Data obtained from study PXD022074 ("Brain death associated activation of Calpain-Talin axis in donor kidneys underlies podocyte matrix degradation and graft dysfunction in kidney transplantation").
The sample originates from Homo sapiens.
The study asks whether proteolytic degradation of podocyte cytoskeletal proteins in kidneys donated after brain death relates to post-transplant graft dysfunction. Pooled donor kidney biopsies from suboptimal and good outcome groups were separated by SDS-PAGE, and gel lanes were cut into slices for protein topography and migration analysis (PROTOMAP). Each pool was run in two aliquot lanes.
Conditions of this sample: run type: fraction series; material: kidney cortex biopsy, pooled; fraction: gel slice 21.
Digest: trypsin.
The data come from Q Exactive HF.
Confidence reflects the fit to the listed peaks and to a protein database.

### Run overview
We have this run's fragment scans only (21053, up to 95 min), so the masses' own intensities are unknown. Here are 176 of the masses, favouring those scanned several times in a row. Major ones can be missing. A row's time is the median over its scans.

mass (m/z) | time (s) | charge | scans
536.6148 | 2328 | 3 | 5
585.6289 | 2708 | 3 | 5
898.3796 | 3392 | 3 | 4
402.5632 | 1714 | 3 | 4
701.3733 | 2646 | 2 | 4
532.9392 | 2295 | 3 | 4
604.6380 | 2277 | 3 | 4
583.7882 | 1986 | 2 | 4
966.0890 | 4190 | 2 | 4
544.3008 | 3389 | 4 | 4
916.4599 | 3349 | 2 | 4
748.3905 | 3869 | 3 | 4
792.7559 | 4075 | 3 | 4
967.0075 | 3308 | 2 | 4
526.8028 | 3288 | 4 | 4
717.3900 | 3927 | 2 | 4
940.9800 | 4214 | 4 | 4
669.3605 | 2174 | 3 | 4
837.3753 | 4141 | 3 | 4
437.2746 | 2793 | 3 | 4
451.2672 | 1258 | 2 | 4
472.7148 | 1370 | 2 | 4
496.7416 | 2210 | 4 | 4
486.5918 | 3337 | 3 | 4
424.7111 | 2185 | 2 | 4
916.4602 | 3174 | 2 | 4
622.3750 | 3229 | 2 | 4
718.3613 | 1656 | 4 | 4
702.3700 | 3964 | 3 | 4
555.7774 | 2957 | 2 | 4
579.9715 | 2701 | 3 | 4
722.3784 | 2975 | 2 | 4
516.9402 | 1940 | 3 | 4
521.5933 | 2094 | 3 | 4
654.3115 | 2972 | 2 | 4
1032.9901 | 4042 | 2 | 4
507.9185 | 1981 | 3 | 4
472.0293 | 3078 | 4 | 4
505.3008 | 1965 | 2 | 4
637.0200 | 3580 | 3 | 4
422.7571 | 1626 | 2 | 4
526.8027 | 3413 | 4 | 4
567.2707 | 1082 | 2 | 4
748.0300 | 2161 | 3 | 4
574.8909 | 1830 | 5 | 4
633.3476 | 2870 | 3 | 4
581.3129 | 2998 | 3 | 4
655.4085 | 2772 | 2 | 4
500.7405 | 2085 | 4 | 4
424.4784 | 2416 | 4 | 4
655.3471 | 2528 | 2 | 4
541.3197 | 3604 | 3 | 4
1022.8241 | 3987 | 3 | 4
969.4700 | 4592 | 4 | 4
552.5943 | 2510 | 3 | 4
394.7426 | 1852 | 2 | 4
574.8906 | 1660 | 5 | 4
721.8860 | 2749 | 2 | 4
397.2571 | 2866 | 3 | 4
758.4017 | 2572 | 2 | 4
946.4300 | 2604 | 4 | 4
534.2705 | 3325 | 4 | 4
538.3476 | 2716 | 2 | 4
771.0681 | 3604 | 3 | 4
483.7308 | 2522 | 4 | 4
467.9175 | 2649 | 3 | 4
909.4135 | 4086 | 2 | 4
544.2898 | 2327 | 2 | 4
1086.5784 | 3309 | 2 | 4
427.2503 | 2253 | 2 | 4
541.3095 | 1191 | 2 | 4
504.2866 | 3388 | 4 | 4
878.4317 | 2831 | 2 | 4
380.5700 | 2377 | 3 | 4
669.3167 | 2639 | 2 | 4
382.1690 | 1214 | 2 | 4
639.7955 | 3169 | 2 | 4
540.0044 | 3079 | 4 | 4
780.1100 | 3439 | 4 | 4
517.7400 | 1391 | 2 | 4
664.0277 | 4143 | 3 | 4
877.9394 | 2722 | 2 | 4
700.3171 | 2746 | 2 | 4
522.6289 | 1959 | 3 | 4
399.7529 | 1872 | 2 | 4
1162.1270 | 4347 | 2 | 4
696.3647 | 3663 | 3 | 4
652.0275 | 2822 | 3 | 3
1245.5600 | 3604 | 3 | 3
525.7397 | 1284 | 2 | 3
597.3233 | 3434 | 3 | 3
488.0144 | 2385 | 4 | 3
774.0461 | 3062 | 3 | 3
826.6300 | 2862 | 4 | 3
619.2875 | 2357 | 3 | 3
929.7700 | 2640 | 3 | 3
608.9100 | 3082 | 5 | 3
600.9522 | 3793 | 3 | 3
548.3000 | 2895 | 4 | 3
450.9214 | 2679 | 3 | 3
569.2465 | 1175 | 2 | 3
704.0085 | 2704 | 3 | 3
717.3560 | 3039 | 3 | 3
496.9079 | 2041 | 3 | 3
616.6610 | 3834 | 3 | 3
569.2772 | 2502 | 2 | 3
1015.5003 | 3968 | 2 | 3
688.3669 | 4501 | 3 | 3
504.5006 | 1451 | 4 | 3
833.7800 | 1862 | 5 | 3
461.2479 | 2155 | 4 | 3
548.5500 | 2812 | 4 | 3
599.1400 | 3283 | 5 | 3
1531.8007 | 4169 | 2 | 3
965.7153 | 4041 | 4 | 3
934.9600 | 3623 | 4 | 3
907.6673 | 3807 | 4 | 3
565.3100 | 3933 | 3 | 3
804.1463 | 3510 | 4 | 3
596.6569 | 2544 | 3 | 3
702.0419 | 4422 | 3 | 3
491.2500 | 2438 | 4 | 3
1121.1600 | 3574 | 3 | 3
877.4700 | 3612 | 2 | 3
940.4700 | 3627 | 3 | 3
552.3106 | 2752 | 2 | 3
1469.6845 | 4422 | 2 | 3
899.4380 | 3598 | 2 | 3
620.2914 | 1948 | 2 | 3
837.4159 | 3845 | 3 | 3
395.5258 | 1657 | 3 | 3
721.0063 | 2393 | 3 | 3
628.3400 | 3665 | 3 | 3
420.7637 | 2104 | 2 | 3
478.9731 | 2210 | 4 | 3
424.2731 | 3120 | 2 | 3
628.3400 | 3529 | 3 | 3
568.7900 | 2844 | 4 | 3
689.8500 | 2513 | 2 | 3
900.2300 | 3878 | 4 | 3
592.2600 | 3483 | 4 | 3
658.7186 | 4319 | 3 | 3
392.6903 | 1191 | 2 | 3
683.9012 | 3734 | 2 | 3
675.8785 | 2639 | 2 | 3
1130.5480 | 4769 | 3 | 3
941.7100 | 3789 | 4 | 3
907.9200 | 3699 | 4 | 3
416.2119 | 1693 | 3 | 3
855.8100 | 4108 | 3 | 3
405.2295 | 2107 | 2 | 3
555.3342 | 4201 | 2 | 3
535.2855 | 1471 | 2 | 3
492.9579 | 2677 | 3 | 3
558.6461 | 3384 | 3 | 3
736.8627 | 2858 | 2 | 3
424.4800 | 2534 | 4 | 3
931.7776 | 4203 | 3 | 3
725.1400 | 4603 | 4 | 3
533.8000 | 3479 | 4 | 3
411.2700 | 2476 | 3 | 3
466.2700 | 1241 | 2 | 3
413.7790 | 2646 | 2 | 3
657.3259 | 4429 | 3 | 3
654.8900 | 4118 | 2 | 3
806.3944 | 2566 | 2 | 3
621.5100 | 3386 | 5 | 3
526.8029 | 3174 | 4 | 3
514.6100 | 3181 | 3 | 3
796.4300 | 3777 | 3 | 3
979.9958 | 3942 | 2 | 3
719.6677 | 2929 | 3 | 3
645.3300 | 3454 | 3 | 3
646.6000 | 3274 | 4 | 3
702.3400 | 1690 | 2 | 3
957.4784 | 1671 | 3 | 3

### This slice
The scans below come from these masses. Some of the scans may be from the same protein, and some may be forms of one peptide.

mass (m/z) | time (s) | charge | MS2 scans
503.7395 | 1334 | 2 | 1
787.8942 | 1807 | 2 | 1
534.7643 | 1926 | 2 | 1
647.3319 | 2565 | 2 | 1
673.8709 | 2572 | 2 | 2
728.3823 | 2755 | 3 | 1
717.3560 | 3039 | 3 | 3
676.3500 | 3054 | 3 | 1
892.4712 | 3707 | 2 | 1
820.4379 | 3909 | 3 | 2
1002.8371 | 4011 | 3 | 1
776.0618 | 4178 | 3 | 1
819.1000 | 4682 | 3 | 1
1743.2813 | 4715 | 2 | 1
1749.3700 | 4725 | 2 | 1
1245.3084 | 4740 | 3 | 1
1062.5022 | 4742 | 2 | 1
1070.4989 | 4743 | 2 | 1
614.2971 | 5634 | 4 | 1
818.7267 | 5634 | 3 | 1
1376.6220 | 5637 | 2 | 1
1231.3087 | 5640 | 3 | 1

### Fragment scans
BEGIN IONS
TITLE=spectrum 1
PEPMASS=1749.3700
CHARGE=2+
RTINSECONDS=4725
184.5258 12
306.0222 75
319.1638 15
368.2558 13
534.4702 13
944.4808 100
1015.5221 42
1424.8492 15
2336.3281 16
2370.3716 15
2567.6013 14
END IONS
First choice: FTGAGILAMANAGPDTNGSQFFVTLAPTQWLDGK at M+1
Confidence: 0.45
Lower-ranked matches: FTGAGILAMANAGPDTN[Deamidated]GSQFFVTLAPTQWLDGK - 0.10
From: Peptidyl-prolyl cis-trans isomerase-like 1 (PPIL1, Q9Y3C6), if the peptide is right
Ions assigned under the best match:
mz,ion
319.1638,y3
944.4808,y8
1015.5221,y9

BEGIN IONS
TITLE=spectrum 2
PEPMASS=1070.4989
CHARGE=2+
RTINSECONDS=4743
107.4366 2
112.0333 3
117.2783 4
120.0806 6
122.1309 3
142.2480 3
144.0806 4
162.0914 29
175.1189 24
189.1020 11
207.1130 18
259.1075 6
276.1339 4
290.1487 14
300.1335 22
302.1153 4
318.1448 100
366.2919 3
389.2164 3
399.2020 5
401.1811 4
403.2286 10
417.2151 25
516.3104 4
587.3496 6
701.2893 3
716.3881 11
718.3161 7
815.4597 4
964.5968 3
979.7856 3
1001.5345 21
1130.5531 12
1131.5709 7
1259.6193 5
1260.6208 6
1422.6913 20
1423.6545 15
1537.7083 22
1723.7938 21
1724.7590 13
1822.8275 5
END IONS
First choice: [Acetyl]-FQVWDYEEGEVEALLDR
Confidence: 0.65
From: 5-hydroxymethyl-dUMP N-hydrolase (DNPH1, O43598), if the peptide is right
Ions assigned:
mz,ion
175.1189,y1
290.1487,y2
403.2286,y3
516.3104,y4
587.3496,y5
716.3881,y6
815.4597,y7
1001.5345,y9
1130.5531,y10
1259.6193,y11
1422.6913,y12
1537.7083,y13
1723.7938,y14
1822.8275,y15
318.1448,b2
417.2151,b3
718.3161,b5
300.1335,b2-H2O
399.2020,b3-H2O
701.2893,b5-NH3
162.0914,a1
389.2164,a3
302.1153,internal WD
401.1811,internal VWD
120.0806,imm. F
1260.6208,y11 M+1

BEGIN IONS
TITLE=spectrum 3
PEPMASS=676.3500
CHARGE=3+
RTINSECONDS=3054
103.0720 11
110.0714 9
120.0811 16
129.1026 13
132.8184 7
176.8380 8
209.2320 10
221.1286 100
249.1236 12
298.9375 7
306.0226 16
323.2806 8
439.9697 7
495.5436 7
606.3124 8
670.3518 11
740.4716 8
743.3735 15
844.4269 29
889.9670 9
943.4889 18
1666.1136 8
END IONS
First choice: TFSDLAAQLHVTPGSAQQR
Confidence: 0.60
From: Bcl-2-like protein 2 (BCL2L2, Q92843), if the peptide is right
Ions assigned:
mz,ion
743.3735,y7
844.4269,y8
943.4889,y9
889.9670,y17 2+
249.1236,b2
221.1286,a2
670.3518,p-H2O 3+
110.0714,imm. H
120.0811,imm. F

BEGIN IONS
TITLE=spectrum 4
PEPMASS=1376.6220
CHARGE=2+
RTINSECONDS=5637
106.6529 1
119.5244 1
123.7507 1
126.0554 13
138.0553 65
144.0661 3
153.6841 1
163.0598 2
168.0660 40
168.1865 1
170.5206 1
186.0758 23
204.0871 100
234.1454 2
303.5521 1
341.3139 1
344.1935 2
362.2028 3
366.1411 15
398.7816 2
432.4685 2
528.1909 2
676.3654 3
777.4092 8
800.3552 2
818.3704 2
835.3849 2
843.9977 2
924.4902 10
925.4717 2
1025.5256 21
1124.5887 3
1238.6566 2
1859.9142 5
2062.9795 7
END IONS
First choice: GQSYSVN[Glycan:HexNAc2Hex3]VTFTSNIQSK
Confidence: 0.90
From: NPC intracellular cholesterol transporter 2 (NPC2, P61916)
Ions assigned:
mz,ion
234.1454,y2
362.2028,y3
676.3654,y6
777.4092,y7
924.4902,y8
1025.5256,y9
1124.5887,y10
1238.6566,y11
835.3849,b8
344.1935,y3-H2O
818.3704,b8-NH3
138.0553,HexNAc fragment
144.0661,HexNAc fragment
168.0660,HexNAc-2H2O
186.0758,HexNAc-H2O
204.0871,HexNAc
366.1411,HexHexNAc
528.1909,Hex2HexNAc
1859.9142,Y0
2062.9795,Y1

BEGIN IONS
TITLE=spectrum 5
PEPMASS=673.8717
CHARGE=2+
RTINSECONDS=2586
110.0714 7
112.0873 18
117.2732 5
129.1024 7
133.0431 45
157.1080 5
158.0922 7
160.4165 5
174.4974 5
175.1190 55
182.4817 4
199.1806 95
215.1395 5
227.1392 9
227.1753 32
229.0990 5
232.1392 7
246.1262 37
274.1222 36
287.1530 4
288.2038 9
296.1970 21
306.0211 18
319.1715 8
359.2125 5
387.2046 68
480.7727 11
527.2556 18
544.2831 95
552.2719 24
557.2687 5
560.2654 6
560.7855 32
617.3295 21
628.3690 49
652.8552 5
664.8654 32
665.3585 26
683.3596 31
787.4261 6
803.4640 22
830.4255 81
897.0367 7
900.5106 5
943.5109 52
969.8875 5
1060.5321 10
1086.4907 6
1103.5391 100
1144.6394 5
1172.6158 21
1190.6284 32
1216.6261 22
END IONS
First choice: ILC[Carbamidomethyl]LFRPQSGR
Confidence: 0.99
From: 5-hydroxymethyl-dUMP N-hydrolase (DNPH1, O43598)
Ions assigned:
mz,ion
175.1190,y1
232.1392,y2
319.1715,y3
544.2831,y5
480.7727,y8 2+
560.7855,y9 2+
617.3295,y10 2+
227.1753,b2
387.2046,b3
803.4640,b6
900.5106,b7
1172.6158,b10
157.1080,y1-H2O
158.0922,y1-NH3
527.2556,y5-NH3
683.3596,y6-NH3
830.4255,y7-NH3
943.5109,y8-NH3
1103.5391,y9-NH3
552.2719,y9-NH3 2+
1216.6261,y10-NH3
199.1806,a2
359.2125,a3
664.8654,p-H2O 2+
665.3585,p-NH3 2+
246.1262,internal LC[Carbamidomethyl]-CO
274.1222,internal LC[Carbamidomethyl]
112.0873,imm. R-NH3
133.0431,imm. C(cam)

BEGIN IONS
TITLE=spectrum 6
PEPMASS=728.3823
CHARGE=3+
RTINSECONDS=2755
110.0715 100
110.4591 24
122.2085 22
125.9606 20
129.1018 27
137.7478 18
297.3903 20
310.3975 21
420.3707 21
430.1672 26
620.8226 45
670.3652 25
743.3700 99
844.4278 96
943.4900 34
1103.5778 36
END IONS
First choice: RTFSDLAAQLHVTPGSAQQR
Confidence: 0.60
From: Bcl-2-like protein 2 (BCL2L2, Q92843), if the peptide is right
Ions assigned:
mz,ion
743.3700,y7
844.4278,y8
943.4900,y9
1103.5778,b10
620.8226,b11 2+
670.3652,b12 2+
110.0715,imm. H

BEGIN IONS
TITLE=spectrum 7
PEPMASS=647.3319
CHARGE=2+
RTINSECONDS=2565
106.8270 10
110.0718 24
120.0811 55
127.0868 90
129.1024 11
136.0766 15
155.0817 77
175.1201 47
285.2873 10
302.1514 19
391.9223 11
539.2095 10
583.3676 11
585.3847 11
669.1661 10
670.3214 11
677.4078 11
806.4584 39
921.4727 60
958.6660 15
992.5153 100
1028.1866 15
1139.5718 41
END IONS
First choice: GPFADENFKLR
Confidence: 0.99
From: Peptidyl-prolyl cis-trans isomerase H (PPIH, O43447)
Ions assigned:
mz,ion
175.1201,y1
677.4078,y5
806.4584,y6
921.4727,y7
992.5153,y8
1139.5718,y9
155.0817,b2
302.1514,b3
127.0868,a2
120.0811,imm. F

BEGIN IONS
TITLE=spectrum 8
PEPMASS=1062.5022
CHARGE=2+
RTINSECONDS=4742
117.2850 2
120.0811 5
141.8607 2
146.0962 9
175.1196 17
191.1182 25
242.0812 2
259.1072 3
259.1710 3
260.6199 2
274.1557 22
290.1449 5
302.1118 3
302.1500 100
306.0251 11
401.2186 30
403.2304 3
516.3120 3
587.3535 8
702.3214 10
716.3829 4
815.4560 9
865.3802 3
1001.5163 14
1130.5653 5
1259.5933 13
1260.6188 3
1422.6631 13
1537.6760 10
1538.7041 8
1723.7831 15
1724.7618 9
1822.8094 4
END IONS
First choice: [Delta:H(2)C(2)]-FQVWDYEEGEVEALLDR
Confidence: 0.85
From: 5-hydroxymethyl-dUMP N-hydrolase (DNPH1, O43598)
Ions assigned:
mz,ion
175.1196,y1
290.1449,y2
403.2304,y3
516.3120,y4
587.3535,y5
716.3829,y6
815.4560,y7
1001.5163,y9
1130.5653,y10
1259.5933,y11
1422.6631,y12
1723.7831,y14
302.1500,b2
401.2186,b3
702.3214,b5
865.3802,b6
1537.6760,b12
146.0962,a1
274.1557,a2
302.1118,internal WD
120.0811,imm. F

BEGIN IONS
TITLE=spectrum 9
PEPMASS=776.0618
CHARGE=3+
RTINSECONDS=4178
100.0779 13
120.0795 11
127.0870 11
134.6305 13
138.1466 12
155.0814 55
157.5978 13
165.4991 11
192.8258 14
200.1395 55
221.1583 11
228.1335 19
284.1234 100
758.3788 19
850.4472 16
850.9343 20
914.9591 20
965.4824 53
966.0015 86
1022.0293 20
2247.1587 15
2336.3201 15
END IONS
First choice: GPELC[Carbamidomethyl]LEELDAAIPGSRAVGGSK
Confidence: 0.60
From: Kinesin-like protein KIF7 (KIF7, Q2M1P5), if the peptide is right
Ions assigned:
mz,ion
965.4824,y19 2+
1022.0293,y20 2+
155.0814,b2
284.1234,b3
127.0870,a2
228.1335,internal AVG

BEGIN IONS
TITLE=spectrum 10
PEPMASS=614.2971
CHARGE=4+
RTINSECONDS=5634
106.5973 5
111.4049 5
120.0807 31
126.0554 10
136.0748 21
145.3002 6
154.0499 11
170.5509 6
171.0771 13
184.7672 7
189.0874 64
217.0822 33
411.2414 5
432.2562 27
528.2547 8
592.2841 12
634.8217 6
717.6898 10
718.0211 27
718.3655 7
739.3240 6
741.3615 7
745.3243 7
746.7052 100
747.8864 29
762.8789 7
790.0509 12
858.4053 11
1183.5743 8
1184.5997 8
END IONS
First choice: SESWERGEPGRPALYFC[Carbamidomethyl]GSIR
Confidence: 0.90
From: 5-hydroxymethyl-dUMP N-hydrolase (DNPH1, O43598)
Ions assigned:
mz,ion
432.2562,y4
592.2841,y5
1183.5743,y10
717.6898,y18 3+
746.7052,y19 3+
217.0822,b2
858.4053,b15 2+
189.0874,a2
120.0807,imm. F
136.0748,imm. Y

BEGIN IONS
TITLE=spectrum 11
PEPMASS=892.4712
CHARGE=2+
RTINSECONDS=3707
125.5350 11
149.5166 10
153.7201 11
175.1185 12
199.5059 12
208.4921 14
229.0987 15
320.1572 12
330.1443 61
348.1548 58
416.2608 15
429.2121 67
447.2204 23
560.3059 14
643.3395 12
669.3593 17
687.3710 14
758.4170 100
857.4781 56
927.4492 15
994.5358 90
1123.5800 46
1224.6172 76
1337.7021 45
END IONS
First choice: [Acetyl]-FGTVLTEHVAAAELGAR
Confidence: 0.85
From: 5-hydroxymethyl-dUMP N-hydrolase (DNPH1, O43598)
Ions assigned:
mz,ion
175.1185,y1
416.2608,y4
687.3710,y7
758.4170,y8
857.4781,y9
994.5358,y10
1123.5800,y11
1224.6172,y12
1337.7021,y13
669.3593,y13 2+
348.1548,b3
447.2204,b4
560.3059,b5
927.4492,b8
229.0987,b2-H2O
330.1443,b3-H2O
429.2121,b4-H2O
643.3395,b6-H2O
320.1572,a3

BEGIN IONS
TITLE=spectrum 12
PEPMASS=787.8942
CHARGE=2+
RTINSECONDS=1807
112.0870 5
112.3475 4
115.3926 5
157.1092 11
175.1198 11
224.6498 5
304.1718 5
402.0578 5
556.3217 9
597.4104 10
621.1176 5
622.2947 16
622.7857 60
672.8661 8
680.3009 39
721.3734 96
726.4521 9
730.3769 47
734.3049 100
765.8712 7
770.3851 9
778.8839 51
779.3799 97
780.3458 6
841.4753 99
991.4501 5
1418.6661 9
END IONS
First choice: RTIIIEDNRSQDD
Confidence: 0.99
From: Mitochondrial import inner membrane translocase subunit Tim21 (TIMM21, Q9BVV7)
Ions assigned:
mz,ion
734.3049,y6
1418.6661,y12
597.4104,b5
726.4521,b6
841.4753,b7
556.3217,b9 2+
721.3734,b12 2+
778.8839,p-H2O 2+
779.3799,p-NH3 2+
112.0870,imm. R-NH3

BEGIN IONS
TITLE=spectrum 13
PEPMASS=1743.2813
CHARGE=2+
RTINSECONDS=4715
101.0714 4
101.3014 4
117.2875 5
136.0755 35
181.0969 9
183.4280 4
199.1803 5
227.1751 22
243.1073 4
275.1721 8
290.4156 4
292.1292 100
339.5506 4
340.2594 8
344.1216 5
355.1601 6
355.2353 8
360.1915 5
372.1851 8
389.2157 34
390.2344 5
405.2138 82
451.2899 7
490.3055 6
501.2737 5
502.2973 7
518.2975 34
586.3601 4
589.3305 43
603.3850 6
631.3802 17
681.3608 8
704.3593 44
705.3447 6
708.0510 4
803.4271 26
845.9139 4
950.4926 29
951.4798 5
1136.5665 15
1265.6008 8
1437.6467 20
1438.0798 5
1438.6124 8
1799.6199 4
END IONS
First choice: YQILLYNGDVDMAC[Carbamidomethyl]NFMGDEWFVDSLNQK
Confidence: 0.99
From: Lysosomal protective protein (CTSA, P10619)
Ions assigned:
mz,ion
275.1721,y2
389.2157,y3
502.2973,y4
589.3305,y5
704.3593,y6
803.4271,y7
950.4926,y8
1136.5665,y9
1265.6008,y10
1437.6467,y12
292.1292,b2
405.2138,b3
518.2975,b4
631.3802,b5
372.1851,y3-NH3
501.2737,b4-NH3
490.3055,a4
603.3850,a5
199.1803,internal IL-CO
227.1751,internal IL
243.1073,internal NQ
340.2594,internal ILL
355.2353,internal QIL
101.0714,imm. Q
136.0755,imm. Y

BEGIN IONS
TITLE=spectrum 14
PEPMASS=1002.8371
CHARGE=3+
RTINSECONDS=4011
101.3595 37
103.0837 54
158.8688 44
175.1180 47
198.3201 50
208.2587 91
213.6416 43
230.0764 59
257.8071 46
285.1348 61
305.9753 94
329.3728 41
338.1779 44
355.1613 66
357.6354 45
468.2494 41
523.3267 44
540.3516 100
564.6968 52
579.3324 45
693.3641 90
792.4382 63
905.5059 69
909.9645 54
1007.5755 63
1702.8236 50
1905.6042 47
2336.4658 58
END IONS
First choice: KALNIPEQLPQWDM[Oxidation]C[Carbamidomethyl]NFLVNLQYR
Confidence: 0.90
From: Lysosomal protective protein (CTSA, P10619)
Ions assigned:
mz,ion
175.1180,y1
338.1779,y2
579.3324,y4
693.3641,y5
792.4382,y6
905.5059,y7
540.3516,b5
1007.5755,b9
523.3267,b5-NH3
355.1613,internal PEQ

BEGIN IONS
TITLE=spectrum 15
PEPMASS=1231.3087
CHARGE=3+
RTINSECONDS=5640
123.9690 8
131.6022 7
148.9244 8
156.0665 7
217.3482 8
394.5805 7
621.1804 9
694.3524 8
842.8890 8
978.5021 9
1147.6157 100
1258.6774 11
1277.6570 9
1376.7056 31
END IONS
First choice: LIHEQDLEWLQQADVVVAEVTQPSLGVGYELGR
Confidence: 0.60
From: 5-hydroxymethyl-dUMP N-hydrolase (DNPH1, O43598), if the peptide is right
Ions assigned:
mz,ion
694.3524,y6
1147.6157,y11
1376.7056,y13
978.5021,b8
1277.6570,b10

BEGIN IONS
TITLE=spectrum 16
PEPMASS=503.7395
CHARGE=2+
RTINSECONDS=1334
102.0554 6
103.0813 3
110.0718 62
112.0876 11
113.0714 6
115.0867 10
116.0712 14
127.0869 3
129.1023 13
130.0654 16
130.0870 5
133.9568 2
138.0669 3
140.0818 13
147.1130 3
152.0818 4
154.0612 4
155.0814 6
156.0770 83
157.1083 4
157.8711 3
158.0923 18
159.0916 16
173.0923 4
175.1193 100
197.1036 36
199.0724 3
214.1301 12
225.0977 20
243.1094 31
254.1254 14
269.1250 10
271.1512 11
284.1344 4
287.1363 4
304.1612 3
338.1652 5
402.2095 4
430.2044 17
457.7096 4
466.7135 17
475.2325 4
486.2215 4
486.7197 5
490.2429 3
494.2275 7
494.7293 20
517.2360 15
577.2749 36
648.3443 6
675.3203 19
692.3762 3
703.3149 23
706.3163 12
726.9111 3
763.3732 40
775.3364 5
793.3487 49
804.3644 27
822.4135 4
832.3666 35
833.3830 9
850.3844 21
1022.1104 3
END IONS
First choice: GRSESWER
Confidence: 0.99
From: 5-hydroxymethyl-dUMP N-hydrolase (DNPH1, O43598)
Ions assigned:
mz,ion
175.1193,y1
304.1612,y2
490.2429,y3
577.2749,y4
706.3163,y5
793.3487,y6
475.2325,y7 2+
214.1301,b2
430.2044,b4
517.2360,b5
703.3149,b6
832.3666,b7
157.1083,y1-H2O
158.0923,y1-NH3
287.1363,y2-NH3
775.3364,y6-H2O
466.7135,y7-NH3 2+
197.1036,b2-NH3
284.1344,b3-NH3
402.2095,a4
675.3203,a6
804.3644,a7
494.7293,p-H2O 2+
102.0554,imm. E
112.0876,imm. R-NH3
159.0916,imm. W

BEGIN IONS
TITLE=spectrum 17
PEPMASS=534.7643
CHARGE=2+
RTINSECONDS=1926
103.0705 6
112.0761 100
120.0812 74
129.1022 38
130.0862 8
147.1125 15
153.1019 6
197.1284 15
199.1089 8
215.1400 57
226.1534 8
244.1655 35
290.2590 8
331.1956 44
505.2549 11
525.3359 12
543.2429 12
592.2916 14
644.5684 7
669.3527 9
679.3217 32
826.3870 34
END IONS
First choice: ELFSSSSPSK
Confidence: 0.99
From: Mitochondrial import inner membrane translocase subunit Tim21 (TIMM21, Q9BVV7)
Ions assigned:
mz,ion
147.1125,y1
331.1956,y3
505.2549,y5
592.2916,y6
679.3217,y7
826.3870,y8
129.1022,y1-H2O
130.0862,y1-NH3
215.1400,a2
120.0812,imm. F

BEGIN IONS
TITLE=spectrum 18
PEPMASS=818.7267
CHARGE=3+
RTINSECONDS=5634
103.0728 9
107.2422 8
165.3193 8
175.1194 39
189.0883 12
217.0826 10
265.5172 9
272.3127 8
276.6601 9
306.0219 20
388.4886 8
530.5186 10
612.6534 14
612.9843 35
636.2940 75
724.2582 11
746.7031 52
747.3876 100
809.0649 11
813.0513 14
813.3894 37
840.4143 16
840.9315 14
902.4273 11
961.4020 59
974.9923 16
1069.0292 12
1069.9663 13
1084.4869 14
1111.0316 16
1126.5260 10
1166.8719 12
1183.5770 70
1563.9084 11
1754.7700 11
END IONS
First choice: SESWERGEPGRPALYFC[Carbamidomethyl]GSIR
Confidence: 0.90
From: 5-hydroxymethyl-dUMP N-hydrolase (DNPH1, O43598)
Ions assigned:
mz,ion
175.1194,y1
902.4273,y7
747.3876,y13 2+
840.4143,y15 2+
746.7031,y19 3+
217.0826,b2
961.4020,b8
636.2940,b11 2+
1111.0316,y19-NH3 2+
189.0883,a2
813.0513,p-NH3 3+
813.3894,p-NH3 3+ M+1

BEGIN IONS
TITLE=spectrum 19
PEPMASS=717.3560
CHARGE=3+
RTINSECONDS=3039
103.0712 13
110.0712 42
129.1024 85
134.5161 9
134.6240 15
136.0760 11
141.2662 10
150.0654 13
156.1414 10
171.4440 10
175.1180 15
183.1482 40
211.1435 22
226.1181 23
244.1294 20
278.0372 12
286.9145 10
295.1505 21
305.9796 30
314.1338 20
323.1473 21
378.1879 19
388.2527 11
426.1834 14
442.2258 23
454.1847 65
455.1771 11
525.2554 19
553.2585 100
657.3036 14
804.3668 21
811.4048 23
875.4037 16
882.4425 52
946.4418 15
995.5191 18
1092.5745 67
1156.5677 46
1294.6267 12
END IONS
First choice: GAGHMVPTDKPLAAFTM[Oxidation]FSR
Confidence: 0.90
From: Lysosomal protective protein (CTSA, P10619)
Ions assigned:
mz,ion
175.1180,y1
657.3036,y5
804.3668,y6
875.4037,y7
946.4418,y8
1156.5677,y10
323.1473,b4
454.1847,b5
553.2585,b6
811.4048,y7-CH4SO
882.4425,y8-CH4SO
1092.5745,y10-CH4SO
295.1505,a4
525.2554,a6
314.1338,internal PTD
442.2258,internal PTDK
110.0712,imm. H

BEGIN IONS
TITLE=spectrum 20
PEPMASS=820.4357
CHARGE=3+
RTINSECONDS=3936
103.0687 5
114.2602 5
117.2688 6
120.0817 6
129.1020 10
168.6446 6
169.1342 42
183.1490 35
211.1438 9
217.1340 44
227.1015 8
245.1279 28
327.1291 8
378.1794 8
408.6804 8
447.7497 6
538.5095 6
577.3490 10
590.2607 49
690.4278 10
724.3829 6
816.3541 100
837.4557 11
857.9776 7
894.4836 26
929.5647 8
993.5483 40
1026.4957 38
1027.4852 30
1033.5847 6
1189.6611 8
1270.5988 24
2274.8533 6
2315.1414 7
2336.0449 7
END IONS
First choice: AVVHGILM[Oxidation]GVPVPFPIPEPDGC[Propionamide]K
Confidence: 0.40
From: NPC intracellular cholesterol transporter 2 (NPC2, P61916), if the peptide is right
Ions assigned:
mz,ion
378.1794,y3
590.2607,y5
816.3541,y7
408.6804,y7 2+
1026.4957,y9
1270.5988,y11
577.3490,b6
690.4278,b7
837.4557,b8
894.4836,b9
447.7497,b9 2+
993.5483,b10
1189.6611,b12
129.1020,y1-H2O
183.1490,internal PI-CO
211.1438,internal PI
217.1340,internal PF-CO
227.1015,internal PE
245.1279,internal PF
120.0817,imm. F

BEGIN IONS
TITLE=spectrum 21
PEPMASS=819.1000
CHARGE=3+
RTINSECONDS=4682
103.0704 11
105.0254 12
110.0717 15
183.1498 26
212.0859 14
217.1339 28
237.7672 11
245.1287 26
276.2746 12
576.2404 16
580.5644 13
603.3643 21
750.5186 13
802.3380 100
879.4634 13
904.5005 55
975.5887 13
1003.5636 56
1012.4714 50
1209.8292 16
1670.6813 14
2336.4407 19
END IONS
First choice: no peptide assigned

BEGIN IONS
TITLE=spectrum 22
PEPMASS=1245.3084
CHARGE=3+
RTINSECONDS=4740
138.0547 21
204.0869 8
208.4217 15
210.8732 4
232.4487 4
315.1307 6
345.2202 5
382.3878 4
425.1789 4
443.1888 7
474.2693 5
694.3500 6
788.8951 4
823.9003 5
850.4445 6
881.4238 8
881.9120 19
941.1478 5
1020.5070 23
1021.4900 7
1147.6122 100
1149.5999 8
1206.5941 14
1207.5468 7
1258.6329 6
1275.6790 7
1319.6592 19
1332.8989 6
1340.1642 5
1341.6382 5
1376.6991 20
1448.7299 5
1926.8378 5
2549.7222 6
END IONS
First choice: [Acetyl]-LIHEQDLEWLQQADVVVAEVTQPSLGVGYELGR
Confidence: 0.30
From: 5-hydroxymethyl-dUMP N-hydrolase (DNPH1, O43598), if the peptide is right
Ions assigned:
mz,ion
345.2202,y3
474.2693,y4
694.3500,y6
850.4445,y8
1147.6122,y11
1275.6790,y12
1376.6991,y13
1020.5070,b8
1206.5941,b9
1319.6592,b10
823.9003,b13 2+
881.4238,b14 2+
1258.6329,y12-NH3
315.1307,internal QAD
443.1888,internal QQAD

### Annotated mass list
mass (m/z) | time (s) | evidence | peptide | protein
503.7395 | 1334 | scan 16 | GRSESWER | DNPH1
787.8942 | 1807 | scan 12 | RTIIIEDNRSQDD | TIMM21
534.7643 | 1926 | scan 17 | ELFSSSSPSK | TIMM21
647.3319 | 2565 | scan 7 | GPFADENFKLR | PPIH
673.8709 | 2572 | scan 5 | ILC[Carbamidomethyl]LFRPQSGR | DNPH1
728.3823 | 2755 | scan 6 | RTFSDLAAQLHVTPGSAQQR (uncertain) | BCL2L2, if the peptide is right
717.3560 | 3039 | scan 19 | GAGHMVPTDKPLAAFTM[Oxidation]FSR | CTSA
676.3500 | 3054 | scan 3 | TFSDLAAQLHVTPGSAQQR (uncertain) | BCL2L2, if the peptide is right
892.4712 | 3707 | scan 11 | [Acetyl]-FGTVLTEHVAAAELGAR | DNPH1
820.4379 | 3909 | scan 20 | AVVHGILM[Oxidation]GVPVPFPIPEPDGC[Propionamide]K (only a guess) | NPC2, if the peptide is right
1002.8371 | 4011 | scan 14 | KALNIPEQLPQWDM[Oxidation]C[Carbamidomethyl]NFLVNLQYR | CTSA
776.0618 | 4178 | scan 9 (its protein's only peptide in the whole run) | GPELC[Carbamidomethyl]LEELDAAIPGSRAVGGSK (uncertain) | KIF7, if the peptide is right (rests on one peptide)
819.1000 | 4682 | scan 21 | unknown | -
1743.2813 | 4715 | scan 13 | YQILLYNGDVDMAC[Carbamidomethyl]NFMGDEWFVDSLNQK | CTSA
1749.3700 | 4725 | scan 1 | FTGAGILAMANAGPDTNGSQFFVTLAPTQWLDGK at M+1 (only a guess) | PPIL1, if the peptide is right
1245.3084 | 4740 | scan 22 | [Acetyl]-LIHEQDLEWLQQADVVVAEVTQPSLGVGYELGR (only a guess) | DNPH1, if the peptide is right
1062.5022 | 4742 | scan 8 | [Delta:H(2)C(2)]-FQVWDYEEGEVEALLDR | DNPH1
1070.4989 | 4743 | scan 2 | [Acetyl]-FQVWDYEEGEVEALLDR (uncertain) | DNPH1, if the peptide is right
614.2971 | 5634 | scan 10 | SESWERGEPGRPALYFC[Carbamidomethyl]GSIR | DNPH1
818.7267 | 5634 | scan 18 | SESWERGEPGRPALYFC[Carbamidomethyl]GSIR | DNPH1
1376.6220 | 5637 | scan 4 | GQSYSVN[Glycan:HexNAc2Hex3]VTFTSNIQSK | NPC2
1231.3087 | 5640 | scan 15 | LIHEQDLEWLQQADVVVAEVTQPSLGVGYELGR (uncertain) | DNPH1, if the peptide is right

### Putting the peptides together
- Scans 5, 8, 10, 11, 16 and 18: 5 peptides of 5-hydroxymethyl-dUMP N-hydrolase (DNPH1, O43598). These scans cover residues 8-30, 49-65, 115-125 and 140-156 of its 174 residues. Scans 2, 15 and 22 may belong here too.
- Scans 12 and 17: 2 peptides of Mitochondrial import inner membrane translocase subunit Tim21 (TIMM21, Q9BVV7). These scans cover residues 131-140 and 236-248 of its 248 residues.
- Scans 13, 14 and 19: 3 peptides of Lysosomal protective protein (CTSA, P10619). These scans cover residues 348-371, 390-418 and 454-473 of its 480 residues.